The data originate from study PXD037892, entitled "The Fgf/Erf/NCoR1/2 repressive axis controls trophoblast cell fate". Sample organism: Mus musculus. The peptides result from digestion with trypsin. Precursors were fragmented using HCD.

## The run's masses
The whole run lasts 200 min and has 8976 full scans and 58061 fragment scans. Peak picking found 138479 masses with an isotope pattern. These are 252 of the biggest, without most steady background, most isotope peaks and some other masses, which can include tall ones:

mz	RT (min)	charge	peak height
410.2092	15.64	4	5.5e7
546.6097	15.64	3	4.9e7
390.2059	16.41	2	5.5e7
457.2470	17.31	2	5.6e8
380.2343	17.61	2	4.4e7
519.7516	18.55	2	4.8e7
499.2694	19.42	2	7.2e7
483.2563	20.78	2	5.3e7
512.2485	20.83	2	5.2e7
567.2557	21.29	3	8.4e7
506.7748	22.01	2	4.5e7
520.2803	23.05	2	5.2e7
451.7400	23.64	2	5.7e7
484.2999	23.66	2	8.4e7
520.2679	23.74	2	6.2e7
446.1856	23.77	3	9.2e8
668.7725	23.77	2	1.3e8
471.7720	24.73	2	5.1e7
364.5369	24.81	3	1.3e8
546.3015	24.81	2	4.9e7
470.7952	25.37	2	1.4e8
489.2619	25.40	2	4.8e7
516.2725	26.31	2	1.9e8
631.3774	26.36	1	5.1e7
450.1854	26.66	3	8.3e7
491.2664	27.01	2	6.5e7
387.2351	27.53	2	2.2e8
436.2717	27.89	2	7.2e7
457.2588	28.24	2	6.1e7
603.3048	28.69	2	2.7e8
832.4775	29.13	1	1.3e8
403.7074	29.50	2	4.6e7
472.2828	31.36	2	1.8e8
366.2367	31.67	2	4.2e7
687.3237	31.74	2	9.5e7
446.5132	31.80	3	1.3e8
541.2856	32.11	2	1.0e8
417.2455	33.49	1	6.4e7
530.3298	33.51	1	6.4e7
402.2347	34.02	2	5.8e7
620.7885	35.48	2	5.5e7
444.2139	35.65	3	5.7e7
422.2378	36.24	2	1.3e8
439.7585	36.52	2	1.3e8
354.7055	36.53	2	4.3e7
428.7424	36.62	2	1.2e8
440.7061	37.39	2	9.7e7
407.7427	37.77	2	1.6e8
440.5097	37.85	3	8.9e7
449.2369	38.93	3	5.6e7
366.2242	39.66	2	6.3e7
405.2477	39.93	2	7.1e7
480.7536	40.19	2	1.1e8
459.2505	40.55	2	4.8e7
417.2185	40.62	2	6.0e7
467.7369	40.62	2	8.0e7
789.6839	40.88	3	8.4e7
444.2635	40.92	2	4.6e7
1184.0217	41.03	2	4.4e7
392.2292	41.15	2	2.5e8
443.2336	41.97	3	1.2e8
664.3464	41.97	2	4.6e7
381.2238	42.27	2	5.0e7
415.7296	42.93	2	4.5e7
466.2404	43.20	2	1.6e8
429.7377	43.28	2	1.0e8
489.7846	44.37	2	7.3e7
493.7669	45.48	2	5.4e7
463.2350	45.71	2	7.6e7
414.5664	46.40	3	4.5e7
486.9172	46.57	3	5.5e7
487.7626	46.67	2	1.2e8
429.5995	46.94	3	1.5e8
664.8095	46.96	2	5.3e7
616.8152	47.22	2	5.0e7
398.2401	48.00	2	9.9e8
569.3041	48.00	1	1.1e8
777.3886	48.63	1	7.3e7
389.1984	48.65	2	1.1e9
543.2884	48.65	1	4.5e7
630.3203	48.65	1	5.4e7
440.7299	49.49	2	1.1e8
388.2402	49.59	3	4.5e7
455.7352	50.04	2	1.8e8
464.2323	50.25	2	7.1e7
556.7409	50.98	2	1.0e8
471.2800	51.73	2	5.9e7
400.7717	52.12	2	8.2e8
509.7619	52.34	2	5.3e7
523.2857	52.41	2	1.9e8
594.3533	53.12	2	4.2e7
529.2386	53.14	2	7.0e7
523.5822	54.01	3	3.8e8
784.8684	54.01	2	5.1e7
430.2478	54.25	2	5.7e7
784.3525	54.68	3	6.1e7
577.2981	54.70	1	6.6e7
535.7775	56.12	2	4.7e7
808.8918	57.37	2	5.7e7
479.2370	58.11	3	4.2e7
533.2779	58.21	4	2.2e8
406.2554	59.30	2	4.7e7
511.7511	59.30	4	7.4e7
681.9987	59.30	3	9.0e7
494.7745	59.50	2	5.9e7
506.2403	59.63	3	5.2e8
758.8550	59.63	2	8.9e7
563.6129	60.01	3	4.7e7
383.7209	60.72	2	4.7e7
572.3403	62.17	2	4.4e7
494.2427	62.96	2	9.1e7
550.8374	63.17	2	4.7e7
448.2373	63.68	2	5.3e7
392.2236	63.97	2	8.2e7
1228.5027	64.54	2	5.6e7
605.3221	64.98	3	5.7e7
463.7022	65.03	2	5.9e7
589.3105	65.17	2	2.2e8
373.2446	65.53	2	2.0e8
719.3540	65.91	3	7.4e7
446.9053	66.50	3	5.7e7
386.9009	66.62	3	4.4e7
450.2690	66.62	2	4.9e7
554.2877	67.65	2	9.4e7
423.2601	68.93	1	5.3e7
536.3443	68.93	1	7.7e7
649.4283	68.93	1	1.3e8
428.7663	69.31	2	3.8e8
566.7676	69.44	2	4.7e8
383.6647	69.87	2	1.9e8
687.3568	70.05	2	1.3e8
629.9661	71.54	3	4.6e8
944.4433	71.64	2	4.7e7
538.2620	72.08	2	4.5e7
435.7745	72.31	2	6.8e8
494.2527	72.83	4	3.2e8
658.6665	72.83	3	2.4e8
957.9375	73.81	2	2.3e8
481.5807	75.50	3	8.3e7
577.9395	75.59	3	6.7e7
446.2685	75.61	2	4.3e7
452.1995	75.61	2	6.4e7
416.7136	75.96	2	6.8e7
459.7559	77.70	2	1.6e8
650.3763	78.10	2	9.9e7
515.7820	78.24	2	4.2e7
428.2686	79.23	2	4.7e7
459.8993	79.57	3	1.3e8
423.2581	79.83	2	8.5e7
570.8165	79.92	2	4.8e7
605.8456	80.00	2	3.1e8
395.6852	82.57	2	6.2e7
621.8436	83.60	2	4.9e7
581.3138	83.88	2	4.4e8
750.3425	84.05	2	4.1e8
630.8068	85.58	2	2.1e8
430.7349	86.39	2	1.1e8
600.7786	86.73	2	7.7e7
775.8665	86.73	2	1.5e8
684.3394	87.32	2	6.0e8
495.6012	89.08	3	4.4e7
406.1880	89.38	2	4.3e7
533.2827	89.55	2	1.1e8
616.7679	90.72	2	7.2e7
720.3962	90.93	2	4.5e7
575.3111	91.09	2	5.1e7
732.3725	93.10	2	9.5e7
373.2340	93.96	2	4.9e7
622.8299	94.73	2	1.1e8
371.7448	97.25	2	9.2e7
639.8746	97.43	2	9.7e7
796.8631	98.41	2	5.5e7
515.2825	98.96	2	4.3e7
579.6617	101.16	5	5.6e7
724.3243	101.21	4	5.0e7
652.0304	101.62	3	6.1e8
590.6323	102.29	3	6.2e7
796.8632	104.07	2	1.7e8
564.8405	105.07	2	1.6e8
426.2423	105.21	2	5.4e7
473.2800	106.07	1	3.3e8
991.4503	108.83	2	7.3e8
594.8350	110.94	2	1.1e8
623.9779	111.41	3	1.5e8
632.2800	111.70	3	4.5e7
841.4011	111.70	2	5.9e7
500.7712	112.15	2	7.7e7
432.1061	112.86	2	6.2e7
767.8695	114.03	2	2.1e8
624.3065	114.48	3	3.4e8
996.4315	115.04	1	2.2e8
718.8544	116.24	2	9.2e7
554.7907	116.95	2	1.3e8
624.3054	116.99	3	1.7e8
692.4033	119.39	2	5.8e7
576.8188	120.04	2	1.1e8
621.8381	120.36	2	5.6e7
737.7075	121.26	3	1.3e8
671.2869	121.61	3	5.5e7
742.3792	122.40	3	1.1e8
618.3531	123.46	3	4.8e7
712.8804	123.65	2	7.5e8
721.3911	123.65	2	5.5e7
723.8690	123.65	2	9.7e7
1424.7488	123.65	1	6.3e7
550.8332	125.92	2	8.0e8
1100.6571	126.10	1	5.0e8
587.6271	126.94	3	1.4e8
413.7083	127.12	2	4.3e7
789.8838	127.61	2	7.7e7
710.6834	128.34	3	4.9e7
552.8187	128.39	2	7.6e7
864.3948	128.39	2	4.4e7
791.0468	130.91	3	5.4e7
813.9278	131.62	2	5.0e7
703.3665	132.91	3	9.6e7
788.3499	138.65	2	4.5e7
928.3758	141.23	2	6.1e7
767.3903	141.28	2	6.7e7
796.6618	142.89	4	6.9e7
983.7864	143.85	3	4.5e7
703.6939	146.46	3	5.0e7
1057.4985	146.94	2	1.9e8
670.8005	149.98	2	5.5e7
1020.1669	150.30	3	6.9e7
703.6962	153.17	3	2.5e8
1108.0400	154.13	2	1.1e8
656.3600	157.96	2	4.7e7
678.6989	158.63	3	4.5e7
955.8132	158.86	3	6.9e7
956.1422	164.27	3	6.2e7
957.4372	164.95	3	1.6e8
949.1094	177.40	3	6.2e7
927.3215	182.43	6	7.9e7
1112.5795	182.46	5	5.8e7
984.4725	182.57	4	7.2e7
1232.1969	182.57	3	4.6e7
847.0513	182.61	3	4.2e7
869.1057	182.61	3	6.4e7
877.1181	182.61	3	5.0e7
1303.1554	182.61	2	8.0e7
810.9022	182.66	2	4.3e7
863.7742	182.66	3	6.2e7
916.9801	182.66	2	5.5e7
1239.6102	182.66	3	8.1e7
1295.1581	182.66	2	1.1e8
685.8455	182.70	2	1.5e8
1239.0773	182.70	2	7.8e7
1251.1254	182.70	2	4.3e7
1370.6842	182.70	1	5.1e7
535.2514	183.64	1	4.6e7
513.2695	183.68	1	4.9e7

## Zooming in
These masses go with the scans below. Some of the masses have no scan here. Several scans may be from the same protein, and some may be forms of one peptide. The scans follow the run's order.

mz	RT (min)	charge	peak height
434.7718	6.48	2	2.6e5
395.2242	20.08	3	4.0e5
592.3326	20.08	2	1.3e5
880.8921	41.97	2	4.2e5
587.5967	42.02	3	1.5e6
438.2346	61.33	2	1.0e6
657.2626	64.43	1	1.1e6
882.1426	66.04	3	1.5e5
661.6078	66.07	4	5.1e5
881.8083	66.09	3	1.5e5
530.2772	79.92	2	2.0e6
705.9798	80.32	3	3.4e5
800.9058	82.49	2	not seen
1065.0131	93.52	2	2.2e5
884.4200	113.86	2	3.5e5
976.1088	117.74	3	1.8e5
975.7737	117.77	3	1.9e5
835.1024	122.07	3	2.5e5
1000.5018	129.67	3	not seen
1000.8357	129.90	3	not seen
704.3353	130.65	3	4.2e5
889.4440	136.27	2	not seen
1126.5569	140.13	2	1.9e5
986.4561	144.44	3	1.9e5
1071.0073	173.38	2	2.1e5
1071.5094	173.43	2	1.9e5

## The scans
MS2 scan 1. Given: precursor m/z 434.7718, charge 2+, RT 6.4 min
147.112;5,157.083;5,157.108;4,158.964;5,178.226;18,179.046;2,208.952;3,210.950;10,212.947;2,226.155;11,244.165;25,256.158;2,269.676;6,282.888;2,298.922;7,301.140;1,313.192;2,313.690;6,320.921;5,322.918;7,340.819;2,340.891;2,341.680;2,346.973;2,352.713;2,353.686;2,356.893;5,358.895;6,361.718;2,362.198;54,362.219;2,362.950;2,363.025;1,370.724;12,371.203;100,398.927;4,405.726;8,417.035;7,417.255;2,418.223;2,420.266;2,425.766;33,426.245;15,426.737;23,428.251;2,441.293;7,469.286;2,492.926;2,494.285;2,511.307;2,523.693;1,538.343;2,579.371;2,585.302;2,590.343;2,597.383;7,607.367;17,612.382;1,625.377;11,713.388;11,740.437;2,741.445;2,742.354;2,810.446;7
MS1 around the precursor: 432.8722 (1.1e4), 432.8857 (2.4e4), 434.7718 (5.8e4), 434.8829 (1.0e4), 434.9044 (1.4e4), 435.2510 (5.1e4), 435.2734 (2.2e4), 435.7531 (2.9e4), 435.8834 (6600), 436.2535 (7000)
Peak identities:
| m/z | ion |
|---|---|
| 147.112 | y1 |
| 244.165 | y2 |
| 428.251 | y4 |
| 441.293 | b4 |
| 538.343 | b5 |
| 269.676 | b5 2+ |
| 625.377 | b6 |
| 361.718 | b7 2+ |
| 226.155 | y2-H2O |
| 607.367 | b6-H2O |
| 352.713 | b7-H2O 2+ |
| 597.383 | a6 |
| 425.766 | precursor-H2O 2+ |
Proposed sequence: RVGKPSPK
Match confidence: 98%
Alternatives: none found

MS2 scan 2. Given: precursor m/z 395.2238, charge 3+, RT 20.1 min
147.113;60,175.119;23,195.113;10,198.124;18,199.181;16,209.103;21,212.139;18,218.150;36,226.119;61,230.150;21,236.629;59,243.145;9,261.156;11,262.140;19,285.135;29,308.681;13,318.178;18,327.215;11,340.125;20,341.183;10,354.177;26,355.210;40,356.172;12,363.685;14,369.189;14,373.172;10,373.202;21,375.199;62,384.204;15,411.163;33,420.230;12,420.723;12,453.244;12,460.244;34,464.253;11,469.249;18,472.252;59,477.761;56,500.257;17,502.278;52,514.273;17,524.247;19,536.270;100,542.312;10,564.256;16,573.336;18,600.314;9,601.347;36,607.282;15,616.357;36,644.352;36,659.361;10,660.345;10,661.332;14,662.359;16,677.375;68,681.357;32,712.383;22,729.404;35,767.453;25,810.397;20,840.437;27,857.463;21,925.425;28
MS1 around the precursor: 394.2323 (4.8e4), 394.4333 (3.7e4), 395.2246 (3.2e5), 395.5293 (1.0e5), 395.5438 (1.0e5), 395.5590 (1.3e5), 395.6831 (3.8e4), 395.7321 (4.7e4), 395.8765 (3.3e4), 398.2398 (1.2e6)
Peak identities:
| m/z | ion |
|---|---|
| 147.113 | y1 |
| 218.150 | y2 |
| 355.210 | y3 |
| 502.278 | y4 |
| 601.347 | y5 |
| 729.404 | y6 |
| 857.463 | y7 |
| 477.761 | y8 2+ |
| 230.150 | b2 |
| 712.383 | y6-NH3 |
| 840.437 | y7-NH3 |
| 420.723 | y7-NH3 2+ |
| 469.249 | y8-NH3 2+ |
| 212.139 | b2-H2O |
| 354.177 | internal-PQQ |
| 356.172 | internal-FHA |
| 384.204 | internal-VFH |
| 453.244 | internal-PQQV |
| 600.314 | internal-PQQVF |
Proposed sequence: TKPQQVFHAK
Match confidence: 99%
Alternatives: none found
Likely co-fragmented peptide: IGRPGYK (2+), giving b3 327.215, y4 464.253, b6 644.352, y6 677.375

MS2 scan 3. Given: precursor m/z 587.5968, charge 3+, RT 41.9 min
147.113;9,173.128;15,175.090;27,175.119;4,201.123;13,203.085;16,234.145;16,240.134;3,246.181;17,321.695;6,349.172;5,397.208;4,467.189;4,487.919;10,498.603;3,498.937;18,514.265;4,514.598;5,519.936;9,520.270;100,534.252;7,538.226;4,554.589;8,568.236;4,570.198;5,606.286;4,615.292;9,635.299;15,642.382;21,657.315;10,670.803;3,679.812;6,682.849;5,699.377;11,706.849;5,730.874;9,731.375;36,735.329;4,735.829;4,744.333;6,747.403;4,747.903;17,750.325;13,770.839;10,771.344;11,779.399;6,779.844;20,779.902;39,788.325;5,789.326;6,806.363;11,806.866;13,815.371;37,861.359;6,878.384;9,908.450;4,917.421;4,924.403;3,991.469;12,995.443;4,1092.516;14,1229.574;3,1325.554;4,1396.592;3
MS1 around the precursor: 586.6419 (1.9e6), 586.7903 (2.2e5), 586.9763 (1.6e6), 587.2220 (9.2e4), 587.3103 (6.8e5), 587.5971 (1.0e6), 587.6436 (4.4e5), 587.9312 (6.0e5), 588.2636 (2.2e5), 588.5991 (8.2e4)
Peak identities:
| m/z | ion |
|---|---|
| 147.113 | y1 |
| 234.145 | y2 |
| 349.172 | y3 |
| 175.090 | y3 2+ |
| 534.252 | y5 |
| 635.299 | y6 |
| 750.325 | y7 |
| 878.384 | y8 |
| 991.469 | y9 |
| 1092.516 | y10 |
| 1229.574 | y11 |
| 615.292 | y11 2+ |
| 679.812 | y12 2+ |
| 744.333 | y13 2+ |
| 815.371 | y15 2+ |
| 203.085 | b2 |
| 861.359 | y8-NH3 |
| 606.286 | y11-H2O 2+ |
| 670.803 | y12-H2O 2+ |
| 735.329 | y13-H2O 2+ |
| 771.344 | y14-NH3 2+ |
| 806.363 | y15-H2O 2+ |
| 467.189 | internal-AEEH |
| 735.829 | y13-H2O 2+ iso1 |
| 806.866 | y15-H2O 2+ iso1 |
Proposed sequence: MAAEEHTLQDTGQDSK
Match confidence: 99%
Alternatives: none found

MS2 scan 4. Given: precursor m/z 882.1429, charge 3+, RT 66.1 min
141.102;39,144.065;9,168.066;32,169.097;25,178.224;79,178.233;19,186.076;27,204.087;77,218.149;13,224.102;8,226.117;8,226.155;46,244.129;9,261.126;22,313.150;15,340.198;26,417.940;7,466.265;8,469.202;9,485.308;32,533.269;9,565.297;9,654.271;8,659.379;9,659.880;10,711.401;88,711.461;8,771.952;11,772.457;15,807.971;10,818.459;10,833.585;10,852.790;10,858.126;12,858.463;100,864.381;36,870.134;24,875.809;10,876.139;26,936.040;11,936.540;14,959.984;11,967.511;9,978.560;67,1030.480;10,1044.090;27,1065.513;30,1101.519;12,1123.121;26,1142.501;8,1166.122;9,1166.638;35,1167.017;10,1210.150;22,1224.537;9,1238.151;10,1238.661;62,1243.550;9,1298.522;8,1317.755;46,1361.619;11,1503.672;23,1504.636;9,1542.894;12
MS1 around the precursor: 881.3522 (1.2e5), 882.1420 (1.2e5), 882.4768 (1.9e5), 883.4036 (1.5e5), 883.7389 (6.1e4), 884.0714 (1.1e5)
Peak identities:
| m/z | ion |
|---|---|
| 218.149 | y2 |
| 485.308 | y5 |
| 711.401 | y7 |
| 978.560 | y10 |
| 1317.755 | y13 |
| 659.379 | y13 2+ |
| 1542.894 | y15 |
| 771.952 | y15 2+ |
| 936.040 | y19 2+ |
| 1238.151 | y26 2+ |
| 858.126 | y27 3+ |
| 169.097 | b2 |
| 226.117 | b3 |
| 313.150 | b4 |
| 1030.480 | b12 |
| 1101.519 | b13 |
| 141.102 | a2 |
| 875.809 | precursor-H2O 3+ |
| 876.139 | precursor-NH3 3+ |
| 340.198 | internal-KPN |
| 565.297 | internal-PEGPIA |
| 659.880 | y13 2+ iso1 |
| 772.457 | y15 2+ iso1 |
| 858.463 | y27 3+ iso1 |
| 936.540 | y19 2+ iso1 |
| 1238.661 | y26 2+ iso1 |
Proposed sequence: APGSSGTSQGSLAPKPNKPAVPEGPIAK at M+1
Match confidence: 90%
Alternatives: none found

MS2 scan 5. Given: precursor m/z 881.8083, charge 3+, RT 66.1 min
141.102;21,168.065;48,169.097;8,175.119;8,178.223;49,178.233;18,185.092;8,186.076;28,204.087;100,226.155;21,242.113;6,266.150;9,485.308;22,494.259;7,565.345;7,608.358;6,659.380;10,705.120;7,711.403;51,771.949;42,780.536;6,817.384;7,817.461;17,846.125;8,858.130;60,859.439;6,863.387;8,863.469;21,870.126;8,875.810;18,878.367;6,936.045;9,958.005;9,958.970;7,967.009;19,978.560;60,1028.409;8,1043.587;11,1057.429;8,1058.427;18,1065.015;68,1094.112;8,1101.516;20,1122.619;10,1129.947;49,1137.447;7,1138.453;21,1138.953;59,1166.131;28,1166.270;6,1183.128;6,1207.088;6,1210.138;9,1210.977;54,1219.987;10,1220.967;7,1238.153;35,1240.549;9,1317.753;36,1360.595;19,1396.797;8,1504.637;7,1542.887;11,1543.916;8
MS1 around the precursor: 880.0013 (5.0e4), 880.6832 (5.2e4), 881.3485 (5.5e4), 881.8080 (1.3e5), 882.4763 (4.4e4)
Peak identities:
| m/z | ion |
|---|---|
| 485.308 | y5 |
| 711.403 | y7 |
| 978.560 | y10 |
| 1317.753 | y13 |
| 659.380 | y13 2+ |
| 1542.887 | y15 |
| 771.949 | y15 2+ |
| 936.045 | y19 2+ |
| 1043.587 | y21 2+ |
| 1094.112 | y22 2+ |
| 1122.619 | y23 2+ |
| 1166.131 | y24 2+ |
| 1238.153 | y26 2+ |
| 858.130 | y27 3+ |
| 169.097 | b2 |
| 1101.516 | b13 |
| 967.009 | b21 2+ |
| 958.005 | b21-H2O 2+ |
| 141.102 | a2 |
| 875.810 | precursor-H2O 3+ |
| 242.113 | internal-PGS |
| 494.259 | internal-PAVPE |
| 565.345 | internal-PKPNK |
Proposed sequence: APGSSGTSQGSLAPKPNKPAVPEGPIAK
Match confidence: 90%
Alternatives: none found

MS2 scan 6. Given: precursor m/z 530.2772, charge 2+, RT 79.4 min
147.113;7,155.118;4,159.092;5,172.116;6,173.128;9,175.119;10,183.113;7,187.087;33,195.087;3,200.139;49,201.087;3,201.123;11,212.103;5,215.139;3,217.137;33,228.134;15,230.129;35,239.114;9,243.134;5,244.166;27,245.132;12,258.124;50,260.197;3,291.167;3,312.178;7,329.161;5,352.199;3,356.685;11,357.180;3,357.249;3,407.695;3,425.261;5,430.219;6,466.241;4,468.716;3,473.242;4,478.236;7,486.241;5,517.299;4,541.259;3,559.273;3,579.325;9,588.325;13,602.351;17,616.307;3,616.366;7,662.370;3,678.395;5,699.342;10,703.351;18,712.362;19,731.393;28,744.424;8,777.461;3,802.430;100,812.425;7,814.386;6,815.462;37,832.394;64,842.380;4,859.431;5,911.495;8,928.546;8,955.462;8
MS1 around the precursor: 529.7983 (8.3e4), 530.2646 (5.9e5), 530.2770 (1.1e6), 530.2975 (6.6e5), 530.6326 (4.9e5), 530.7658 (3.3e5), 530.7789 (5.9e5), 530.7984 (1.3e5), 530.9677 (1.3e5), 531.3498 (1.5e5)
Peak identities:
| m/z | ion |
|---|---|
| 147.113 | y1 |
| 244.166 | y2 |
| 357.249 | y3 |
| 602.351 | y6 |
| 731.393 | y7 |
| 802.430 | y8 |
| 258.124 | b2 |
| 329.161 | b3 |
| 486.241 | y9-NH3 2+ |
| 230.129 | a2 |
| 159.092 | imm. W |
Proposed sequence: AWAEASSLPK
Match confidence: 99%
Alternatives: none found
Likely co-fragmented peptide: NIEDYIHR (2+), giving y1 175.119, b2 228.134, y2 312.178, b3 357.180, y3 425.261, y4 588.325, y5 703.351, y6 832.394

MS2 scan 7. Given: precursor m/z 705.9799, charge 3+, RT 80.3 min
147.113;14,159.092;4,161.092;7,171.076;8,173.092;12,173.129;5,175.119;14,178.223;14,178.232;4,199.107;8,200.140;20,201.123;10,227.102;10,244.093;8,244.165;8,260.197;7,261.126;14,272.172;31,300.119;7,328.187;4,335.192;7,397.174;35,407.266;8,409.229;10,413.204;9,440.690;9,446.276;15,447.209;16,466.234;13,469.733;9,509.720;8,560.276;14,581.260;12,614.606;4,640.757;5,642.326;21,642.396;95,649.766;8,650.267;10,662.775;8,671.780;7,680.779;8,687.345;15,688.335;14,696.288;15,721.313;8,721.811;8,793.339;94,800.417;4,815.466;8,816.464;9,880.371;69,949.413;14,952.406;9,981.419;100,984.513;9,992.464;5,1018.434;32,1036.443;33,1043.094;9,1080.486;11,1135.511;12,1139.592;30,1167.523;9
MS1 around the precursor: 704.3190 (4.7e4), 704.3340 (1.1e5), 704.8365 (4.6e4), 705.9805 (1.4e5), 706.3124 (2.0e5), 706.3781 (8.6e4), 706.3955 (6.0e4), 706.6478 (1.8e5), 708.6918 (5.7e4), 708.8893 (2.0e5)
Peak identities:
| m/z | ion |
|---|---|
| 147.113 | y1 |
| 335.192 | y3 |
| 466.234 | y4 |
| 581.260 | y5 |
| 696.288 | y6 |
| 793.339 | y7 |
| 397.174 | y7 2+ |
| 880.371 | y8 |
| 440.690 | y8 2+ |
| 981.419 | y9 |
| 1080.486 | y10 |
| 1167.523 | y11 |
| 200.140 | b2 |
| 800.417 | b8 |
| 949.413 | b9 |
| 1036.443 | b10 |
| 1135.511 | b11 |
| 1018.434 | b10-H2O |
| 509.720 | b10-H2O 2+ |
| 173.129 | internal-VT-CO |
| 199.107 | internal-PE-CO |
| 201.123 | internal-VT |
| 227.102 | internal-PE |
| 300.119 | internal-SPD |
| 413.204 | internal-PESV |
Proposed sequence: AKPESVSTC(mmts)SVTSPDDMSTK
Match confidence: 99%
Alternatives: none found

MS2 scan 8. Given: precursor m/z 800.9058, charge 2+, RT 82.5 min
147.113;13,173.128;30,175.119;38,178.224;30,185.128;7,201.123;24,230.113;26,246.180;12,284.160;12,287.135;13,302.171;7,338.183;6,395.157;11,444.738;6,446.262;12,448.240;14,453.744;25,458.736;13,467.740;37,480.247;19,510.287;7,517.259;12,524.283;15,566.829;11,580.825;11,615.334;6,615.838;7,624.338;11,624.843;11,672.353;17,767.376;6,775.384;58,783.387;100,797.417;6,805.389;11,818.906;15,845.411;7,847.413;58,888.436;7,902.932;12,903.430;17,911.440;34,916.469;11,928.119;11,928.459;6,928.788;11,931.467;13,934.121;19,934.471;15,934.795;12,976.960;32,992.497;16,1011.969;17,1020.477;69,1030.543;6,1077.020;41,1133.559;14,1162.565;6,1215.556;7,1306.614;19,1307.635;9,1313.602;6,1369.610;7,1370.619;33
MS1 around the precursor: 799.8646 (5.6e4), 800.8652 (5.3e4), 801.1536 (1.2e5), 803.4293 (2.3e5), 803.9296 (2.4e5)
Peak identities: no ion series assigned
Proposed sequence: none found

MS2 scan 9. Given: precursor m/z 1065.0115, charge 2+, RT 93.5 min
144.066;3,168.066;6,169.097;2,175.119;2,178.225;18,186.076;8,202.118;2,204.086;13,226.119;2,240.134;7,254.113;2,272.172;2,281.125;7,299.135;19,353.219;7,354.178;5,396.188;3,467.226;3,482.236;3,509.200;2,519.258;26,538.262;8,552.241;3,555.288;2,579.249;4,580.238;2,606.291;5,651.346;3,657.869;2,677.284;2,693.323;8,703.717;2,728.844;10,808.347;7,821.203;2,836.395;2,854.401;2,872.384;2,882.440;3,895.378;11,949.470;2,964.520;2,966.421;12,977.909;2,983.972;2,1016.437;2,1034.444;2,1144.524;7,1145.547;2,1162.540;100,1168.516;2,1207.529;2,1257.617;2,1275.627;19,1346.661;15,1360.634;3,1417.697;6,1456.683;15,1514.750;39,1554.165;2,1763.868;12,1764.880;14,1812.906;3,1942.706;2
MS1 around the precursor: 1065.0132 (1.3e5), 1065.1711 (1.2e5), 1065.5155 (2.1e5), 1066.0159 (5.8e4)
Peak identities:
| m/z | ion |
|---|---|
| 519.258 | y5 |
| 606.291 | y6 |
| 693.323 | y7 |
| 808.347 | y8 |
| 895.378 | y9 |
| 966.421 | y10 |
| 1162.540 | y12 |
| 1275.627 | y13 |
| 1346.661 | y14 |
| 1417.697 | y15 |
| 1514.750 | y16 |
| 854.401 | b10 |
| 1144.524 | y12-H2O |
| 1257.617 | y13-H2O |
| 299.135 | b4-H2O |
| 396.188 | b5-H2O |
| 836.395 | b10-H2O |
| 949.470 | b11-H2O |
| 202.118 | a3 |
| 169.097 | internal-PA |
| 240.134 | internal-PAA |
| 353.219 | internal-PAAL |
| 354.178 | internal-NPAA |
| 467.226 | internal-PSNPA |
| 538.262 | internal-PSNPAA |
Proposed sequence: AASSPSNPAALPVASDSSPMGSK
Match confidence: 99%
Alternatives: none found

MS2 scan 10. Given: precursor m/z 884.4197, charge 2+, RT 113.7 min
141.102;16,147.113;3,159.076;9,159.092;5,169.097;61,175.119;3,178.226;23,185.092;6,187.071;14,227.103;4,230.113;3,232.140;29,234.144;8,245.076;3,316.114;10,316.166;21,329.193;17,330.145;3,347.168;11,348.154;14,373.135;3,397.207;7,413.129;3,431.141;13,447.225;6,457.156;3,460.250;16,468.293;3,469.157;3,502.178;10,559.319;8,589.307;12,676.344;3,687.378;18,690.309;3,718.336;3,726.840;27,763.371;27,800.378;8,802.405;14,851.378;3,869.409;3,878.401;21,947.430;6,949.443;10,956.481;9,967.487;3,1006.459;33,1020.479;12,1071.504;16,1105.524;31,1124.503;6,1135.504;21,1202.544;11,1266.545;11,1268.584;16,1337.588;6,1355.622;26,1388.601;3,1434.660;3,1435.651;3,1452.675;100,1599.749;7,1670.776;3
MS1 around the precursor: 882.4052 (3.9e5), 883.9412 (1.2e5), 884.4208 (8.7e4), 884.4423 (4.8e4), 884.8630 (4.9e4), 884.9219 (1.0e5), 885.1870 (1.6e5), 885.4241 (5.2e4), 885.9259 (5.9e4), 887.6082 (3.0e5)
Peak identities:
| m/z | ion |
|---|---|
| 175.119 | y1 |
| 232.140 | y2 |
| 329.193 | y3 |
| 589.307 | y5 |
| 676.344 | y6 |
| 763.371 | y7 |
| 878.401 | y8 |
| 1006.459 | y9 |
| 1105.524 | y10 |
| 1268.584 | y11 |
| 1355.622 | y12 |
| 1452.675 | y13 |
| 726.840 | y13 2+ |
| 1599.749 | y14 |
| 800.378 | y14 2+ |
| 1670.776 | y15 |
| 169.097 | b2 |
| 316.166 | b3 |
| 1434.660 | y13-H2O |
| 1435.651 | y13-NH3 |
| 718.336 | y13-NH3 2+ |
| 141.102 | a2 |
| 185.092 | internal-PS |
| 330.145 | internal-PSY-H2O |
| 348.154 | internal-PSY |
| 447.225 | internal-PSYV |
| 690.309 | internal-PSYVQD |
Proposed sequence: PAFPSYVQDSSPYPGR
Match confidence: 99%
Alternatives: none found

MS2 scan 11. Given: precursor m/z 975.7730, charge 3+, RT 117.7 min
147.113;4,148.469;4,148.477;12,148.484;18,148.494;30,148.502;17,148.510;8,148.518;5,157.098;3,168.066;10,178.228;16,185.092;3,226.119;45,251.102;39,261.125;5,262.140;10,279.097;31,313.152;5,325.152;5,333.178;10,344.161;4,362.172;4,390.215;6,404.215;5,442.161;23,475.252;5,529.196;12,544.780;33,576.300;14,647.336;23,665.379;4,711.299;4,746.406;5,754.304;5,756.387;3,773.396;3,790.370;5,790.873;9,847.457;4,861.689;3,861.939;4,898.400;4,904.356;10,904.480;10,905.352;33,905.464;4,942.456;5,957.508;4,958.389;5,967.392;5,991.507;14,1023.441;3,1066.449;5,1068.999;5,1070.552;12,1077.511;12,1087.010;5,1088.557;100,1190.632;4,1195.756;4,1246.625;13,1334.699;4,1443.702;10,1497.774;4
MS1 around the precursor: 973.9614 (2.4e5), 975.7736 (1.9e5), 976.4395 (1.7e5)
Peak identities:
| m/z | ion |
|---|---|
| 147.113 | y1 |
| 262.140 | y2 |
| 333.178 | y3 |
| 404.215 | y4 |
| 475.252 | y5 |
| 576.300 | y6 |
| 647.336 | y7 |
| 746.406 | y8 |
| 847.457 | y9 |
| 904.480 | y10 |
| 991.507 | y11 |
| 1088.557 | y12 |
| 544.780 | y12 2+ |
| 1246.625 | y14 |
| 279.097 | b2 |
| 442.161 | b3 |
| 529.196 | b4 |
| 754.304 | b6 |
| 1070.552 | y12-H2O |
| 1443.702 | y17-H2O |
| 1077.511 | y23-H2O 2+ |
| 251.102 | a2 |
| 157.098 | internal-SP-CO |
| 185.092 | internal-SP |
| 226.119 | internal-PQ |
| 261.125 | internal-PY |
| 313.152 | internal-SPQ |
| 344.161 | internal-PYT-H2O |
| 362.172 | internal-PYT |
| 711.299 | internal-PYTGYE |
Proposed sequence: DYYSPQPYTGYEGGTGTPSGTVATAAADK
Match confidence: 99%
Alternatives: none found

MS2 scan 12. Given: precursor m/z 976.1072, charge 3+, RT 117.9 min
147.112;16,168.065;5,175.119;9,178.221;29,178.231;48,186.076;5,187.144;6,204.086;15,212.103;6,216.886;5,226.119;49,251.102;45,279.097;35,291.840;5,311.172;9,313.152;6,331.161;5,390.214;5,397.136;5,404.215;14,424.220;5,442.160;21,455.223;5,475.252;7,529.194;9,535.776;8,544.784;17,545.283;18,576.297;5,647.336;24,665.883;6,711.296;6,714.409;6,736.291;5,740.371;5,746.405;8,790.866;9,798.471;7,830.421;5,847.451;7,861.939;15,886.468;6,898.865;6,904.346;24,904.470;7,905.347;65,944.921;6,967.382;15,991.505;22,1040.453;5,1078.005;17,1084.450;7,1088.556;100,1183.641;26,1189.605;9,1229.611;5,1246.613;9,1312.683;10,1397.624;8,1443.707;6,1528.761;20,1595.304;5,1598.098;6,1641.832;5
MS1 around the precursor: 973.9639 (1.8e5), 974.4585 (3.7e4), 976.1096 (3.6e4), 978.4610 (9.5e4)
Peak identities:
| m/z | ion |
|---|---|
| 147.112 | y1 |
| 404.215 | y4 |
| 475.252 | y5 |
| 576.297 | y6 |
| 647.336 | y7 |
| 746.405 | y8 |
| 847.451 | y9 |
| 904.470 | y10 |
| 991.505 | y11 |
| 1088.556 | y12 |
| 544.784 | y12 2+ |
| 1189.605 | y13 |
| 1246.613 | y14 |
| 279.097 | b2 |
| 442.160 | b3 |
| 529.194 | b4 |
| 830.421 | y9-NH3 |
| 886.468 | y10-H2O |
| 535.776 | y12-H2O 2+ |
| 1229.611 | y14-NH3 |
| 1443.707 | y17-H2O |
| 1078.005 | y23-NH3 2+ |
| 736.291 | b6-H2O |
| 251.102 | a2 |
| 226.119 | internal-PQ |
| 313.152 | internal-SPQ |
| 711.296 | internal-PYTGYE |
| 545.283 | y12 2+ iso1 |
Proposed sequence: DYYSPQPYTGYEGGTGTPSGTVATAAADK at M+1
Match confidence: 99%
Alternatives: none found

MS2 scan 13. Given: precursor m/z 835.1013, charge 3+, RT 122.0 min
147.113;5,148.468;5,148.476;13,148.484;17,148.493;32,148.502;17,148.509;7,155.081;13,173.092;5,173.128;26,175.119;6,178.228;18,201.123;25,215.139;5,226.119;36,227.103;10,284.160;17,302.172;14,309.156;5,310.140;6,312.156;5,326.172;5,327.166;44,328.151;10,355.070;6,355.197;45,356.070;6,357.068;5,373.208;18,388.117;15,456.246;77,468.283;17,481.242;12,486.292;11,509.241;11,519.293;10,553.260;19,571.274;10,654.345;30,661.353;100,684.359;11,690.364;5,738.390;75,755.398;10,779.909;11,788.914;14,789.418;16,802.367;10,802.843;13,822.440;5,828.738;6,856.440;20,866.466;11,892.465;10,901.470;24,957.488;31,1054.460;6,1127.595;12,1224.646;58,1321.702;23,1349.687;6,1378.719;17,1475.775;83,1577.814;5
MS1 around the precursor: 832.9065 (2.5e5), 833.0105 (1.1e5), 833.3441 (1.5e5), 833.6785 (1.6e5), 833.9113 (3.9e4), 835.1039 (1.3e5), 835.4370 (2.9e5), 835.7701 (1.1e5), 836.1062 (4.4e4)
Peak identities:
| m/z | ion |
|---|---|
| 147.113 | y1 |
| 456.246 | y4 |
| 654.345 | y6 |
| 755.398 | y7 |
| 856.440 | y8 |
| 957.488 | y9 |
| 1127.595 | y11 |
| 1224.646 | y12 |
| 1321.702 | y13 |
| 661.353 | y13 2+ |
| 1378.719 | y14 |
| 1475.775 | y15 |
| 738.390 | y15 2+ |
| 788.914 | y16 2+ |
| 901.470 | y18 2+ |
| 201.123 | b2 |
| 302.172 | b3 |
| 373.208 | b4 |
| 486.292 | b5 |
| 779.909 | y16-H2O 2+ |
| 892.465 | y18-H2O 2+ |
| 284.160 | b3-H2O |
| 355.197 | b4-H2O |
| 468.283 | b5-H2O |
| 684.359 | b7-H2O |
| 173.128 | a2 |
| 155.081 | internal-PG |
| 173.092 | internal-TA |
| 215.139 | internal-LT |
| 226.119 | internal-PQ |
| 227.103 | internal-EP |
| 309.156 | internal-GPPG |
| 310.140 | internal-PPD |
| 327.166 | internal-PQT |
| 481.242 | internal-PQTPG |
| 519.293 | internal-PGPPGL |
| 789.418 | y16 2+ iso1 |
Proposed sequence: SLTALSEPQTPGPPGLTTTPTPPDK
Match confidence: 99%
Alternatives: none found

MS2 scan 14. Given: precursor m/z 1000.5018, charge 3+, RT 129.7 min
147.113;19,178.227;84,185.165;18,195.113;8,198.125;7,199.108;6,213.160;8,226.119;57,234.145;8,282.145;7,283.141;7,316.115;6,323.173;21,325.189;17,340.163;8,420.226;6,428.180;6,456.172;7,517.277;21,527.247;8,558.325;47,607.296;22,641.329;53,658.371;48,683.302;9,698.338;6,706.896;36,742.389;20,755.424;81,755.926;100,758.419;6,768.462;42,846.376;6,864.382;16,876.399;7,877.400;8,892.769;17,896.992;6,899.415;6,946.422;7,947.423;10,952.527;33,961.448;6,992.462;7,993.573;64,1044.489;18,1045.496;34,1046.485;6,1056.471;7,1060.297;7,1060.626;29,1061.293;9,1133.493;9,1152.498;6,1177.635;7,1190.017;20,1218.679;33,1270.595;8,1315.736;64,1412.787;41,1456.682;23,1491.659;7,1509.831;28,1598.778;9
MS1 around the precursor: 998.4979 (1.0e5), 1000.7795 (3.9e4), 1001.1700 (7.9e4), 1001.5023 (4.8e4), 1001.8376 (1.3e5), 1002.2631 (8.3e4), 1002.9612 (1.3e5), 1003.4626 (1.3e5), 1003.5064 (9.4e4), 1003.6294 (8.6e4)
Peak identities:
| m/z | ion |
|---|---|
| 147.113 | y1 |
| 234.145 | y2 |
| 558.325 | y6 |
| 768.462 | y8 |
| 993.573 | y10 |
| 1218.679 | y12 |
| 1315.736 | y13 |
| 658.371 | y13 2+ |
| 1412.787 | y14 |
| 706.896 | y14 2+ |
| 1509.831 | y15 |
| 755.424 | y15 2+ |
| 864.382 | b8 |
| 1133.493 | b10-H2O |
| 195.113 | internal-PP |
| 198.125 | internal-PQ-CO |
| 226.119 | internal-PQ |
| 283.141 | internal-GPQ |
| 316.115 | internal-GEE |
| 323.173 | internal-PQP |
| 325.189 | internal-PGAV |
| 340.163 | internal-GGPQ |
| 420.226 | internal-PQPP |
| 517.277 | internal-PQPPP |
| 755.926 | y15 2+ iso1 |
Proposed sequence: YSGEEGLQTWGGPQPPPPQPQPLPGAVSK
Match confidence: 90%
Alternatives: none found

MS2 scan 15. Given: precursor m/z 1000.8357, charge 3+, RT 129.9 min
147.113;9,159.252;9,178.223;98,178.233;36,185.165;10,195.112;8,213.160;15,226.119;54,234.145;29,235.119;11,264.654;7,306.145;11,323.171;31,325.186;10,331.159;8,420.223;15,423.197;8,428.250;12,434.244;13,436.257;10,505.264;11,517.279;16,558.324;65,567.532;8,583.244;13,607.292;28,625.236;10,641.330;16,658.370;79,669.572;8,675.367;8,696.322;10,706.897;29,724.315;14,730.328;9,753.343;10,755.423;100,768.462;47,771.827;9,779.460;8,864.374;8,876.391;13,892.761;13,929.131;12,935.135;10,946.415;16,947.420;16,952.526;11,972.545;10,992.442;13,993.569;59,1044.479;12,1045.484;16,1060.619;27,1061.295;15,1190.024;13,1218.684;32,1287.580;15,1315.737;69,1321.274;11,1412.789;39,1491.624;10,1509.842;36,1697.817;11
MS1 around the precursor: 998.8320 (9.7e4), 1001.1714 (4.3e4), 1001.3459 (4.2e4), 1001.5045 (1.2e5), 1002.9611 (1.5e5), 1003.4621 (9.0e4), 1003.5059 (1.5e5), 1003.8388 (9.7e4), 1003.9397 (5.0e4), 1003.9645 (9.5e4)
Peak identities:
| m/z | ion |
|---|---|
| 147.113 | y1 |
| 234.145 | y2 |
| 558.324 | y6 |
| 768.462 | y8 |
| 993.569 | y10 |
| 1218.684 | y12 |
| 1315.737 | y13 |
| 658.370 | y13 2+ |
| 1412.789 | y14 |
| 706.897 | y14 2+ |
| 1509.842 | y15 |
| 755.423 | y15 2+ |
| 864.374 | b8 |
| 195.112 | internal-PP |
| 226.119 | internal-PQ |
| 323.171 | internal-PQP |
| 325.186 | internal-PGAV |
| 420.223 | internal-PQPP |
| 436.257 | internal-PQPL |
| 517.279 | internal-PQPPP |
Proposed sequence: YSGEEGLQTWGGPQPPPPQPQPLPGAVSK at M+1
Match confidence: 90%
Alternatives: none found

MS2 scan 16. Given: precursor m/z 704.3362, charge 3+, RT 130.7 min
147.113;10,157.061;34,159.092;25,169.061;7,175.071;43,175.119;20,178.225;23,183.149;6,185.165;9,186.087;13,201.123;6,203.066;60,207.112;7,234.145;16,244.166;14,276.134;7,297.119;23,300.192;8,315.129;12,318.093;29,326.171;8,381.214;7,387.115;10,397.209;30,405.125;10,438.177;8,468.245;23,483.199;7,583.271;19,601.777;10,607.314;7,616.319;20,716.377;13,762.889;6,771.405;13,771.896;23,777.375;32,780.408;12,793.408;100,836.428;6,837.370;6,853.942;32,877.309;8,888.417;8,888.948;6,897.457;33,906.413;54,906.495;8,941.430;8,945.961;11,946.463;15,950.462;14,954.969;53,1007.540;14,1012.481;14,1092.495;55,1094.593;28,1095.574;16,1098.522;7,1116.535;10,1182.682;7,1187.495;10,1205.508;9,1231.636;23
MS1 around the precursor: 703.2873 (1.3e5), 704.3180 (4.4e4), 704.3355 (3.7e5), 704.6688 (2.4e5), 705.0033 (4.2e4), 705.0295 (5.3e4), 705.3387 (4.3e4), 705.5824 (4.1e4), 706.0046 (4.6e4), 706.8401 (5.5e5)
Peak identities:
| m/z | ion |
|---|---|
| 147.113 | y1 |
| 234.145 | y2 |
| 381.214 | y3 |
| 468.245 | y4 |
| 583.271 | y5 |
| 793.408 | y7 |
| 397.209 | y7 2+ |
| 906.495 | y8 |
| 1007.540 | y9 |
| 1231.636 | y11 |
| 616.319 | y11 2+ |
| 716.377 | y13 2+ |
| 780.408 | y14 2+ |
| 853.942 | y15 2+ |
| 897.457 | y16 2+ |
| 954.969 | y17 2+ |
| 1012.481 | y18 2+ |
| 203.066 | b2 |
| 318.093 | b3 |
| 405.125 | b4 |
| 1205.508 | b11 |
| 607.314 | y11-H2O 2+ |
| 771.405 | y14-H2O 2+ |
| 771.896 | y14-NH3 2+ |
| 888.948 | y16-NH3 2+ |
| 945.961 | y17-H2O 2+ |
| 946.463 | y17-NH3 2+ |
| 387.115 | b4-H2O |
| 1187.495 | b11-H2O |
| 175.071 | a2 |
| 201.123 | internal-SL |
| 276.134 | internal-FQ |
| 326.171 | internal-PLD |
Proposed sequence: SDDSFQSLHSTLPLDSFSK
Match confidence: 99%
Alternatives: none found

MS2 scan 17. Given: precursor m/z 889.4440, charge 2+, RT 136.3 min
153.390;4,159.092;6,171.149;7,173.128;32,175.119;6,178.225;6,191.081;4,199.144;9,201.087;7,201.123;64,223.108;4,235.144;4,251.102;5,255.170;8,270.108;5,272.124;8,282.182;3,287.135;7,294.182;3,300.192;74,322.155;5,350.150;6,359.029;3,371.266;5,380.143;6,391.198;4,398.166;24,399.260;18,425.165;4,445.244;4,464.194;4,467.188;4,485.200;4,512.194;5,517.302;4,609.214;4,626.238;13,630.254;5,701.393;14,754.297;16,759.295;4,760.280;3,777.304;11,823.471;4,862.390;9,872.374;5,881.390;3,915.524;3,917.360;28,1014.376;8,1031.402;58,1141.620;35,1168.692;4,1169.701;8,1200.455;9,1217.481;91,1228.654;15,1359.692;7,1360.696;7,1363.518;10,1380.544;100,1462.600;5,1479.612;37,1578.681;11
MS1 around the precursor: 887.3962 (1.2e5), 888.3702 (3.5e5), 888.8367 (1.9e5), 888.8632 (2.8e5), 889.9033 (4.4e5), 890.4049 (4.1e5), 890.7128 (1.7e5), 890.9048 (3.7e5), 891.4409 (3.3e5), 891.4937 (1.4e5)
Peak identities:
| m/z | ion |
|---|---|
| 175.119 | y1 |
| 701.393 | y7 |
| 915.524 | y9 |
| 1141.620 | y11 |
| 1228.654 | y12 |
| 1359.692 | y13 |
| 201.087 | b2 |
| 272.124 | b3 |
| 1360.696 | y13 iso1 |
Proposed sequence: AEAFMSPETLPSLGTAR
Match confidence: 90%
Alternatives: none found

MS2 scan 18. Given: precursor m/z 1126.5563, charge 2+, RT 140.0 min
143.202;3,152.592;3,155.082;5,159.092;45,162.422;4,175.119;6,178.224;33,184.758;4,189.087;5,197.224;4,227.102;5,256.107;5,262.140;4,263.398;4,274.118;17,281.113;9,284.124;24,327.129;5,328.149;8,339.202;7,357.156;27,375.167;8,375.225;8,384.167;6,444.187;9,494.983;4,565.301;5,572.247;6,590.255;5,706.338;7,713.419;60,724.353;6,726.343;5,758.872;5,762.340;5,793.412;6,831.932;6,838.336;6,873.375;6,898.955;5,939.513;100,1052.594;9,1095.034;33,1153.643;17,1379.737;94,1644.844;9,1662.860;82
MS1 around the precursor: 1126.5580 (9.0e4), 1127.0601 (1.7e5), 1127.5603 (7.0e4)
Peak identities:
| m/z | ion |
|---|---|
| 262.140 | y2 |
| 375.225 | y3 |
| 713.419 | y6 |
| 939.513 | y8 |
| 1052.594 | y9 |
| 1153.643 | y10 |
| 1379.737 | y12 |
| 1662.860 | y15 |
| 831.932 | y15 2+ |
| 189.087 | b2 |
| 375.167 | b3 |
| 590.255 | b5 |
| 873.375 | b8 |
| 1644.844 | y15-H2O |
| 357.156 | b3-H2O |
| 444.187 | b4-H2O |
| 572.247 | b5-H2O |
| 155.082 | internal-PG |
| 227.102 | internal-EP |
| 256.107 | internal-SW-H2O |
| 274.118 | internal-SW |
| 284.124 | internal-PGE |
| 328.149 | internal-PET |
| 339.202 | internal-PLQ |
| 565.301 | internal-PEPLQ |
| 159.092 | imm. W |
Proposed sequence: TSWSQPGEPETLPEPLQLDK
Match confidence: 99%
Alternatives: none found

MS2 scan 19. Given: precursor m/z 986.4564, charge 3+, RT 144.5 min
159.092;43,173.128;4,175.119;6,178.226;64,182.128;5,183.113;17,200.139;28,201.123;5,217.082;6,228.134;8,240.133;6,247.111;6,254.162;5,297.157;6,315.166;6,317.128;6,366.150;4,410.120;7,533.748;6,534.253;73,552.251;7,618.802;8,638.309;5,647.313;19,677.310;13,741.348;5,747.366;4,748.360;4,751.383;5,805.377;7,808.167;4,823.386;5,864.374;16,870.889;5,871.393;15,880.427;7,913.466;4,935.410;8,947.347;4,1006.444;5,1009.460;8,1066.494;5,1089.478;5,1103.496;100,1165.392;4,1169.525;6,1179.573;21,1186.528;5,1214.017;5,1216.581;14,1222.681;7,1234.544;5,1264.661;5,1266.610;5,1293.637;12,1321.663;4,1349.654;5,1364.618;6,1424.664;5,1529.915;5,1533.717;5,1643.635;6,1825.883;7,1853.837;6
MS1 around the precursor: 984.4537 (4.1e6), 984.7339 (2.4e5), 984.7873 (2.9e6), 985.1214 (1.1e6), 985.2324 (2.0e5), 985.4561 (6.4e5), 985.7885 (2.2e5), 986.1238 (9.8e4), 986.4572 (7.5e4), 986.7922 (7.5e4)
Peak identities:
| m/z | ion |
|---|---|
| 175.119 | y1 |
| 534.253 | y4 |
| 864.374 | y8 |
| 935.410 | y9 |
| 1006.444 | y10 |
| 1103.496 | y11 |
| 552.251 | y11 2+ |
| 1216.581 | y12 |
| 254.162 | b2 |
| 751.383 | b9 |
| 880.427 | b10 |
| 1009.460 | b11 |
| 1066.494 | b12 |
| 533.748 | b12 2+ |
| 1179.573 | b13 |
| 618.802 | b14 2+ |
| 647.313 | b15 2+ |
| 1424.664 | b16 |
| 741.348 | b17 2+ |
| 805.377 | b18 2+ |
| 870.889 | b19 2+ |
| 638.309 | b15-H2O 2+ |
| 228.134 | internal-GLG |
| 240.133 | internal-PAA |
| 297.157 | internal-PAGA |
| 317.128 | internal-MGQ |
| 871.393 | b19 2+ iso1 |
Proposed sequence: RPGGSPAGAEEGLGGMGQMLPAASGADPLC(mmts)R at M+1
Match confidence: 99%
Alternatives: none found

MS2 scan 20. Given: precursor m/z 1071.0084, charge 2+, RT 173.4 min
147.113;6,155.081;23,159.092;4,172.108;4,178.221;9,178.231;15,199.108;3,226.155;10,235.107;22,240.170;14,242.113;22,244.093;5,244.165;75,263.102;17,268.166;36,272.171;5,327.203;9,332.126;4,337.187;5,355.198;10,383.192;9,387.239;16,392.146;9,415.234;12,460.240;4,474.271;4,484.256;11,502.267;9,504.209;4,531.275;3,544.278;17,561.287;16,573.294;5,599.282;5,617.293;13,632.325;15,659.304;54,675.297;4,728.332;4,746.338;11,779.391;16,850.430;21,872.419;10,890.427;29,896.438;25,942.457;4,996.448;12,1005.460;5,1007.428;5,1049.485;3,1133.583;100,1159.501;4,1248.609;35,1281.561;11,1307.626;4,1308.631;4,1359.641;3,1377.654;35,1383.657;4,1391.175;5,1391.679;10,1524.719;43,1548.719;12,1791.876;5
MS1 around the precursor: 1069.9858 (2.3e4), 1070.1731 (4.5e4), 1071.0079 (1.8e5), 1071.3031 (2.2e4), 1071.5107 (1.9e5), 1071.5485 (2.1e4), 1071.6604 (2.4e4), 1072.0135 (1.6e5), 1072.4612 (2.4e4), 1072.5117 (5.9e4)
Peak identities:
| m/z | ion |
|---|---|
| 147.113 | y1 |
| 244.165 | y2 |
| 460.240 | y4 |
| 561.287 | y5 |
| 632.325 | y6 |
| 779.391 | y7 |
| 850.430 | y8 |
| 1133.583 | y11 |
| 1248.609 | y12 |
| 1377.654 | y13 |
| 1524.719 | y14 |
| 1791.876 | y17 |
| 896.438 | y17 2+ |
| 263.102 | b2 |
| 504.209 | b5 |
| 617.293 | b6 |
| 226.155 | y2-H2O |
| 1359.641 | y13-H2O |
| 332.126 | b3-H2O |
| 599.282 | b6-H2O |
| 235.107 | a2 |
| 155.081 | internal-PG |
| 242.113 | internal-SPG |
| 268.166 | internal-PGL |
| 355.198 | internal-SPGL |
| 392.146 | internal-FED |
| 415.234 | internal-PGLF |
| 502.267 | internal-PSVAF |
| 544.278 | internal-PGLFE |
| 659.304 | internal-PGLFED |
Proposed sequence: DFSPGLFEDPSVAFATTDPK
Match confidence: 99%
Alternatives: none found

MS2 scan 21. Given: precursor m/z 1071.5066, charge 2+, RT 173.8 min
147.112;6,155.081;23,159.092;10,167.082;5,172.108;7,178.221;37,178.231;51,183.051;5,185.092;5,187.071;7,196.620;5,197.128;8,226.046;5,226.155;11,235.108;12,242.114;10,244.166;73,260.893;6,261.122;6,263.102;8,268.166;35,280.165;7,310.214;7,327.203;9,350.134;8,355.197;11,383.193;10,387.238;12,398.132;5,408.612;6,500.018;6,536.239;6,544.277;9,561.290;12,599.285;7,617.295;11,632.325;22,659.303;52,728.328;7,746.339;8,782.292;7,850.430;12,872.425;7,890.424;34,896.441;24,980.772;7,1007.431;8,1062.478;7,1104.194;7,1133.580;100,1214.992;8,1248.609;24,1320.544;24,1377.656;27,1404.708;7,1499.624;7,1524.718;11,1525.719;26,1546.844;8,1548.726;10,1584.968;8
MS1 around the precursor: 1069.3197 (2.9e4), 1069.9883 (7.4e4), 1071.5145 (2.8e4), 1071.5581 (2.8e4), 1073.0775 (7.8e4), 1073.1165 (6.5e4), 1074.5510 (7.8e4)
Peak identities:
| m/z | ion |
|---|---|
| 147.112 | y1 |
| 244.166 | y2 |
| 561.290 | y5 |
| 632.325 | y6 |
| 850.430 | y8 |
| 1133.580 | y11 |
| 1248.609 | y12 |
| 1377.656 | y13 |
| 1524.718 | y14 |
| 896.441 | y17 2+ |
| 263.102 | b2 |
| 350.134 | b3 |
| 617.295 | b6 |
| 226.155 | y2-H2O |
| 599.285 | b6-H2O |
| 235.108 | a2 |
| 155.081 | internal-PG |
| 167.082 | internal-SP-H2O |
| 185.092 | internal-SP |
| 242.114 | internal-SPG |
| 268.166 | internal-PGL |
| 355.197 | internal-SPGL |
| 544.277 | internal-PGLFE |
| 659.303 | internal-PGLFED |
| 1525.719 | y14 iso1 |
Proposed sequence: DFSPGLFEDPSVAFATTDPK at M+1
Match confidence: 99%
Alternatives: none found

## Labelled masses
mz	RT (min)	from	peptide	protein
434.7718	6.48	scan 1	RVGKPSPK	Rai1
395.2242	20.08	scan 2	TKPQQVFHAK	Rai1
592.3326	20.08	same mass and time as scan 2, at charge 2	TKPQQVFHAK	Rai1
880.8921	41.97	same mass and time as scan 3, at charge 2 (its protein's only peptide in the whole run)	MAAEEHTLQDTGQDSK	Arglu1 (rests on one peptide)
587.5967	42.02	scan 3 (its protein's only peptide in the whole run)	MAAEEHTLQDTGQDSK	Arglu1 (rests on one peptide)
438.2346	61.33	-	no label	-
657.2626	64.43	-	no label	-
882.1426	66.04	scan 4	APGSSGTSQGSLAPKPNKPAVPEGPIAK at M+1	Rai1
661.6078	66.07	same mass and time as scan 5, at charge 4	APGSSGTSQGSLAPKPNKPAVPEGPIAK	Rai1
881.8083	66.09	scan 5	APGSSGTSQGSLAPKPNKPAVPEGPIAK	Rai1
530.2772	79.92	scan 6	AWAEASSLPK	Rai1
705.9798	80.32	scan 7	AKPESVSTC(mmts)SVTSPDDMSTK	Rai1
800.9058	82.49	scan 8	no label	-
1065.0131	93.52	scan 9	AASSPSNPAALPVASDSSPMGSK	Rai1
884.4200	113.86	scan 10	PAFPSYVQDSSPYPGR	Rai1
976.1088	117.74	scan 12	DYYSPQPYTGYEGGTGTPSGTVATAAADK at M+1	Rai1
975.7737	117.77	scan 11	DYYSPQPYTGYEGGTGTPSGTVATAAADK	Rai1
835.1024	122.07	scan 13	SLTALSEPQTPGPPGLTTTPTPPDK	Rai1
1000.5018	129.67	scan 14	YSGEEGLQTWGGPQPPPPQPQPLPGAVSK	Rai1
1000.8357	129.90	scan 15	YSGEEGLQTWGGPQPPPPQPQPLPGAVSK at M+1	Rai1
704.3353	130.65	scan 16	SDDSFQSLHSTLPLDSFSK	Rai1
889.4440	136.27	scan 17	AEAFMSPETLPSLGTAR	Rai1
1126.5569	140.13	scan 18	TSWSQPGEPETLPEPLQLDK	Rai1
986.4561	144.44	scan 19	RPGGSPAGAEEGLGGMGQMLPAASGADPLC(mmts)R at M+1	Rai1
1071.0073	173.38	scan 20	DFSPGLFEDPSVAFATTDPK	Rai1
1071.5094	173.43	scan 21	DFSPGLFEDPSVAFATTDPK at M+1	Rai1

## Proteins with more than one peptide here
- Scans 1, 2, 4, 5, 6, 7, 9, 10, 11, 12, 13, 14, 15, 16, 17, 18, 19, 20 and 21: 15 peptides of Retinoic acid-induced protein 1 (Rai1, Q61818). These scans cover residues 49-77, 89-133, 531-569, 608-617, 639-658, 664-683, 944-971, 1042-1066, 1080-1110, 1133-1142, 1339-1369 and 1395-1411 of its 1889 residues.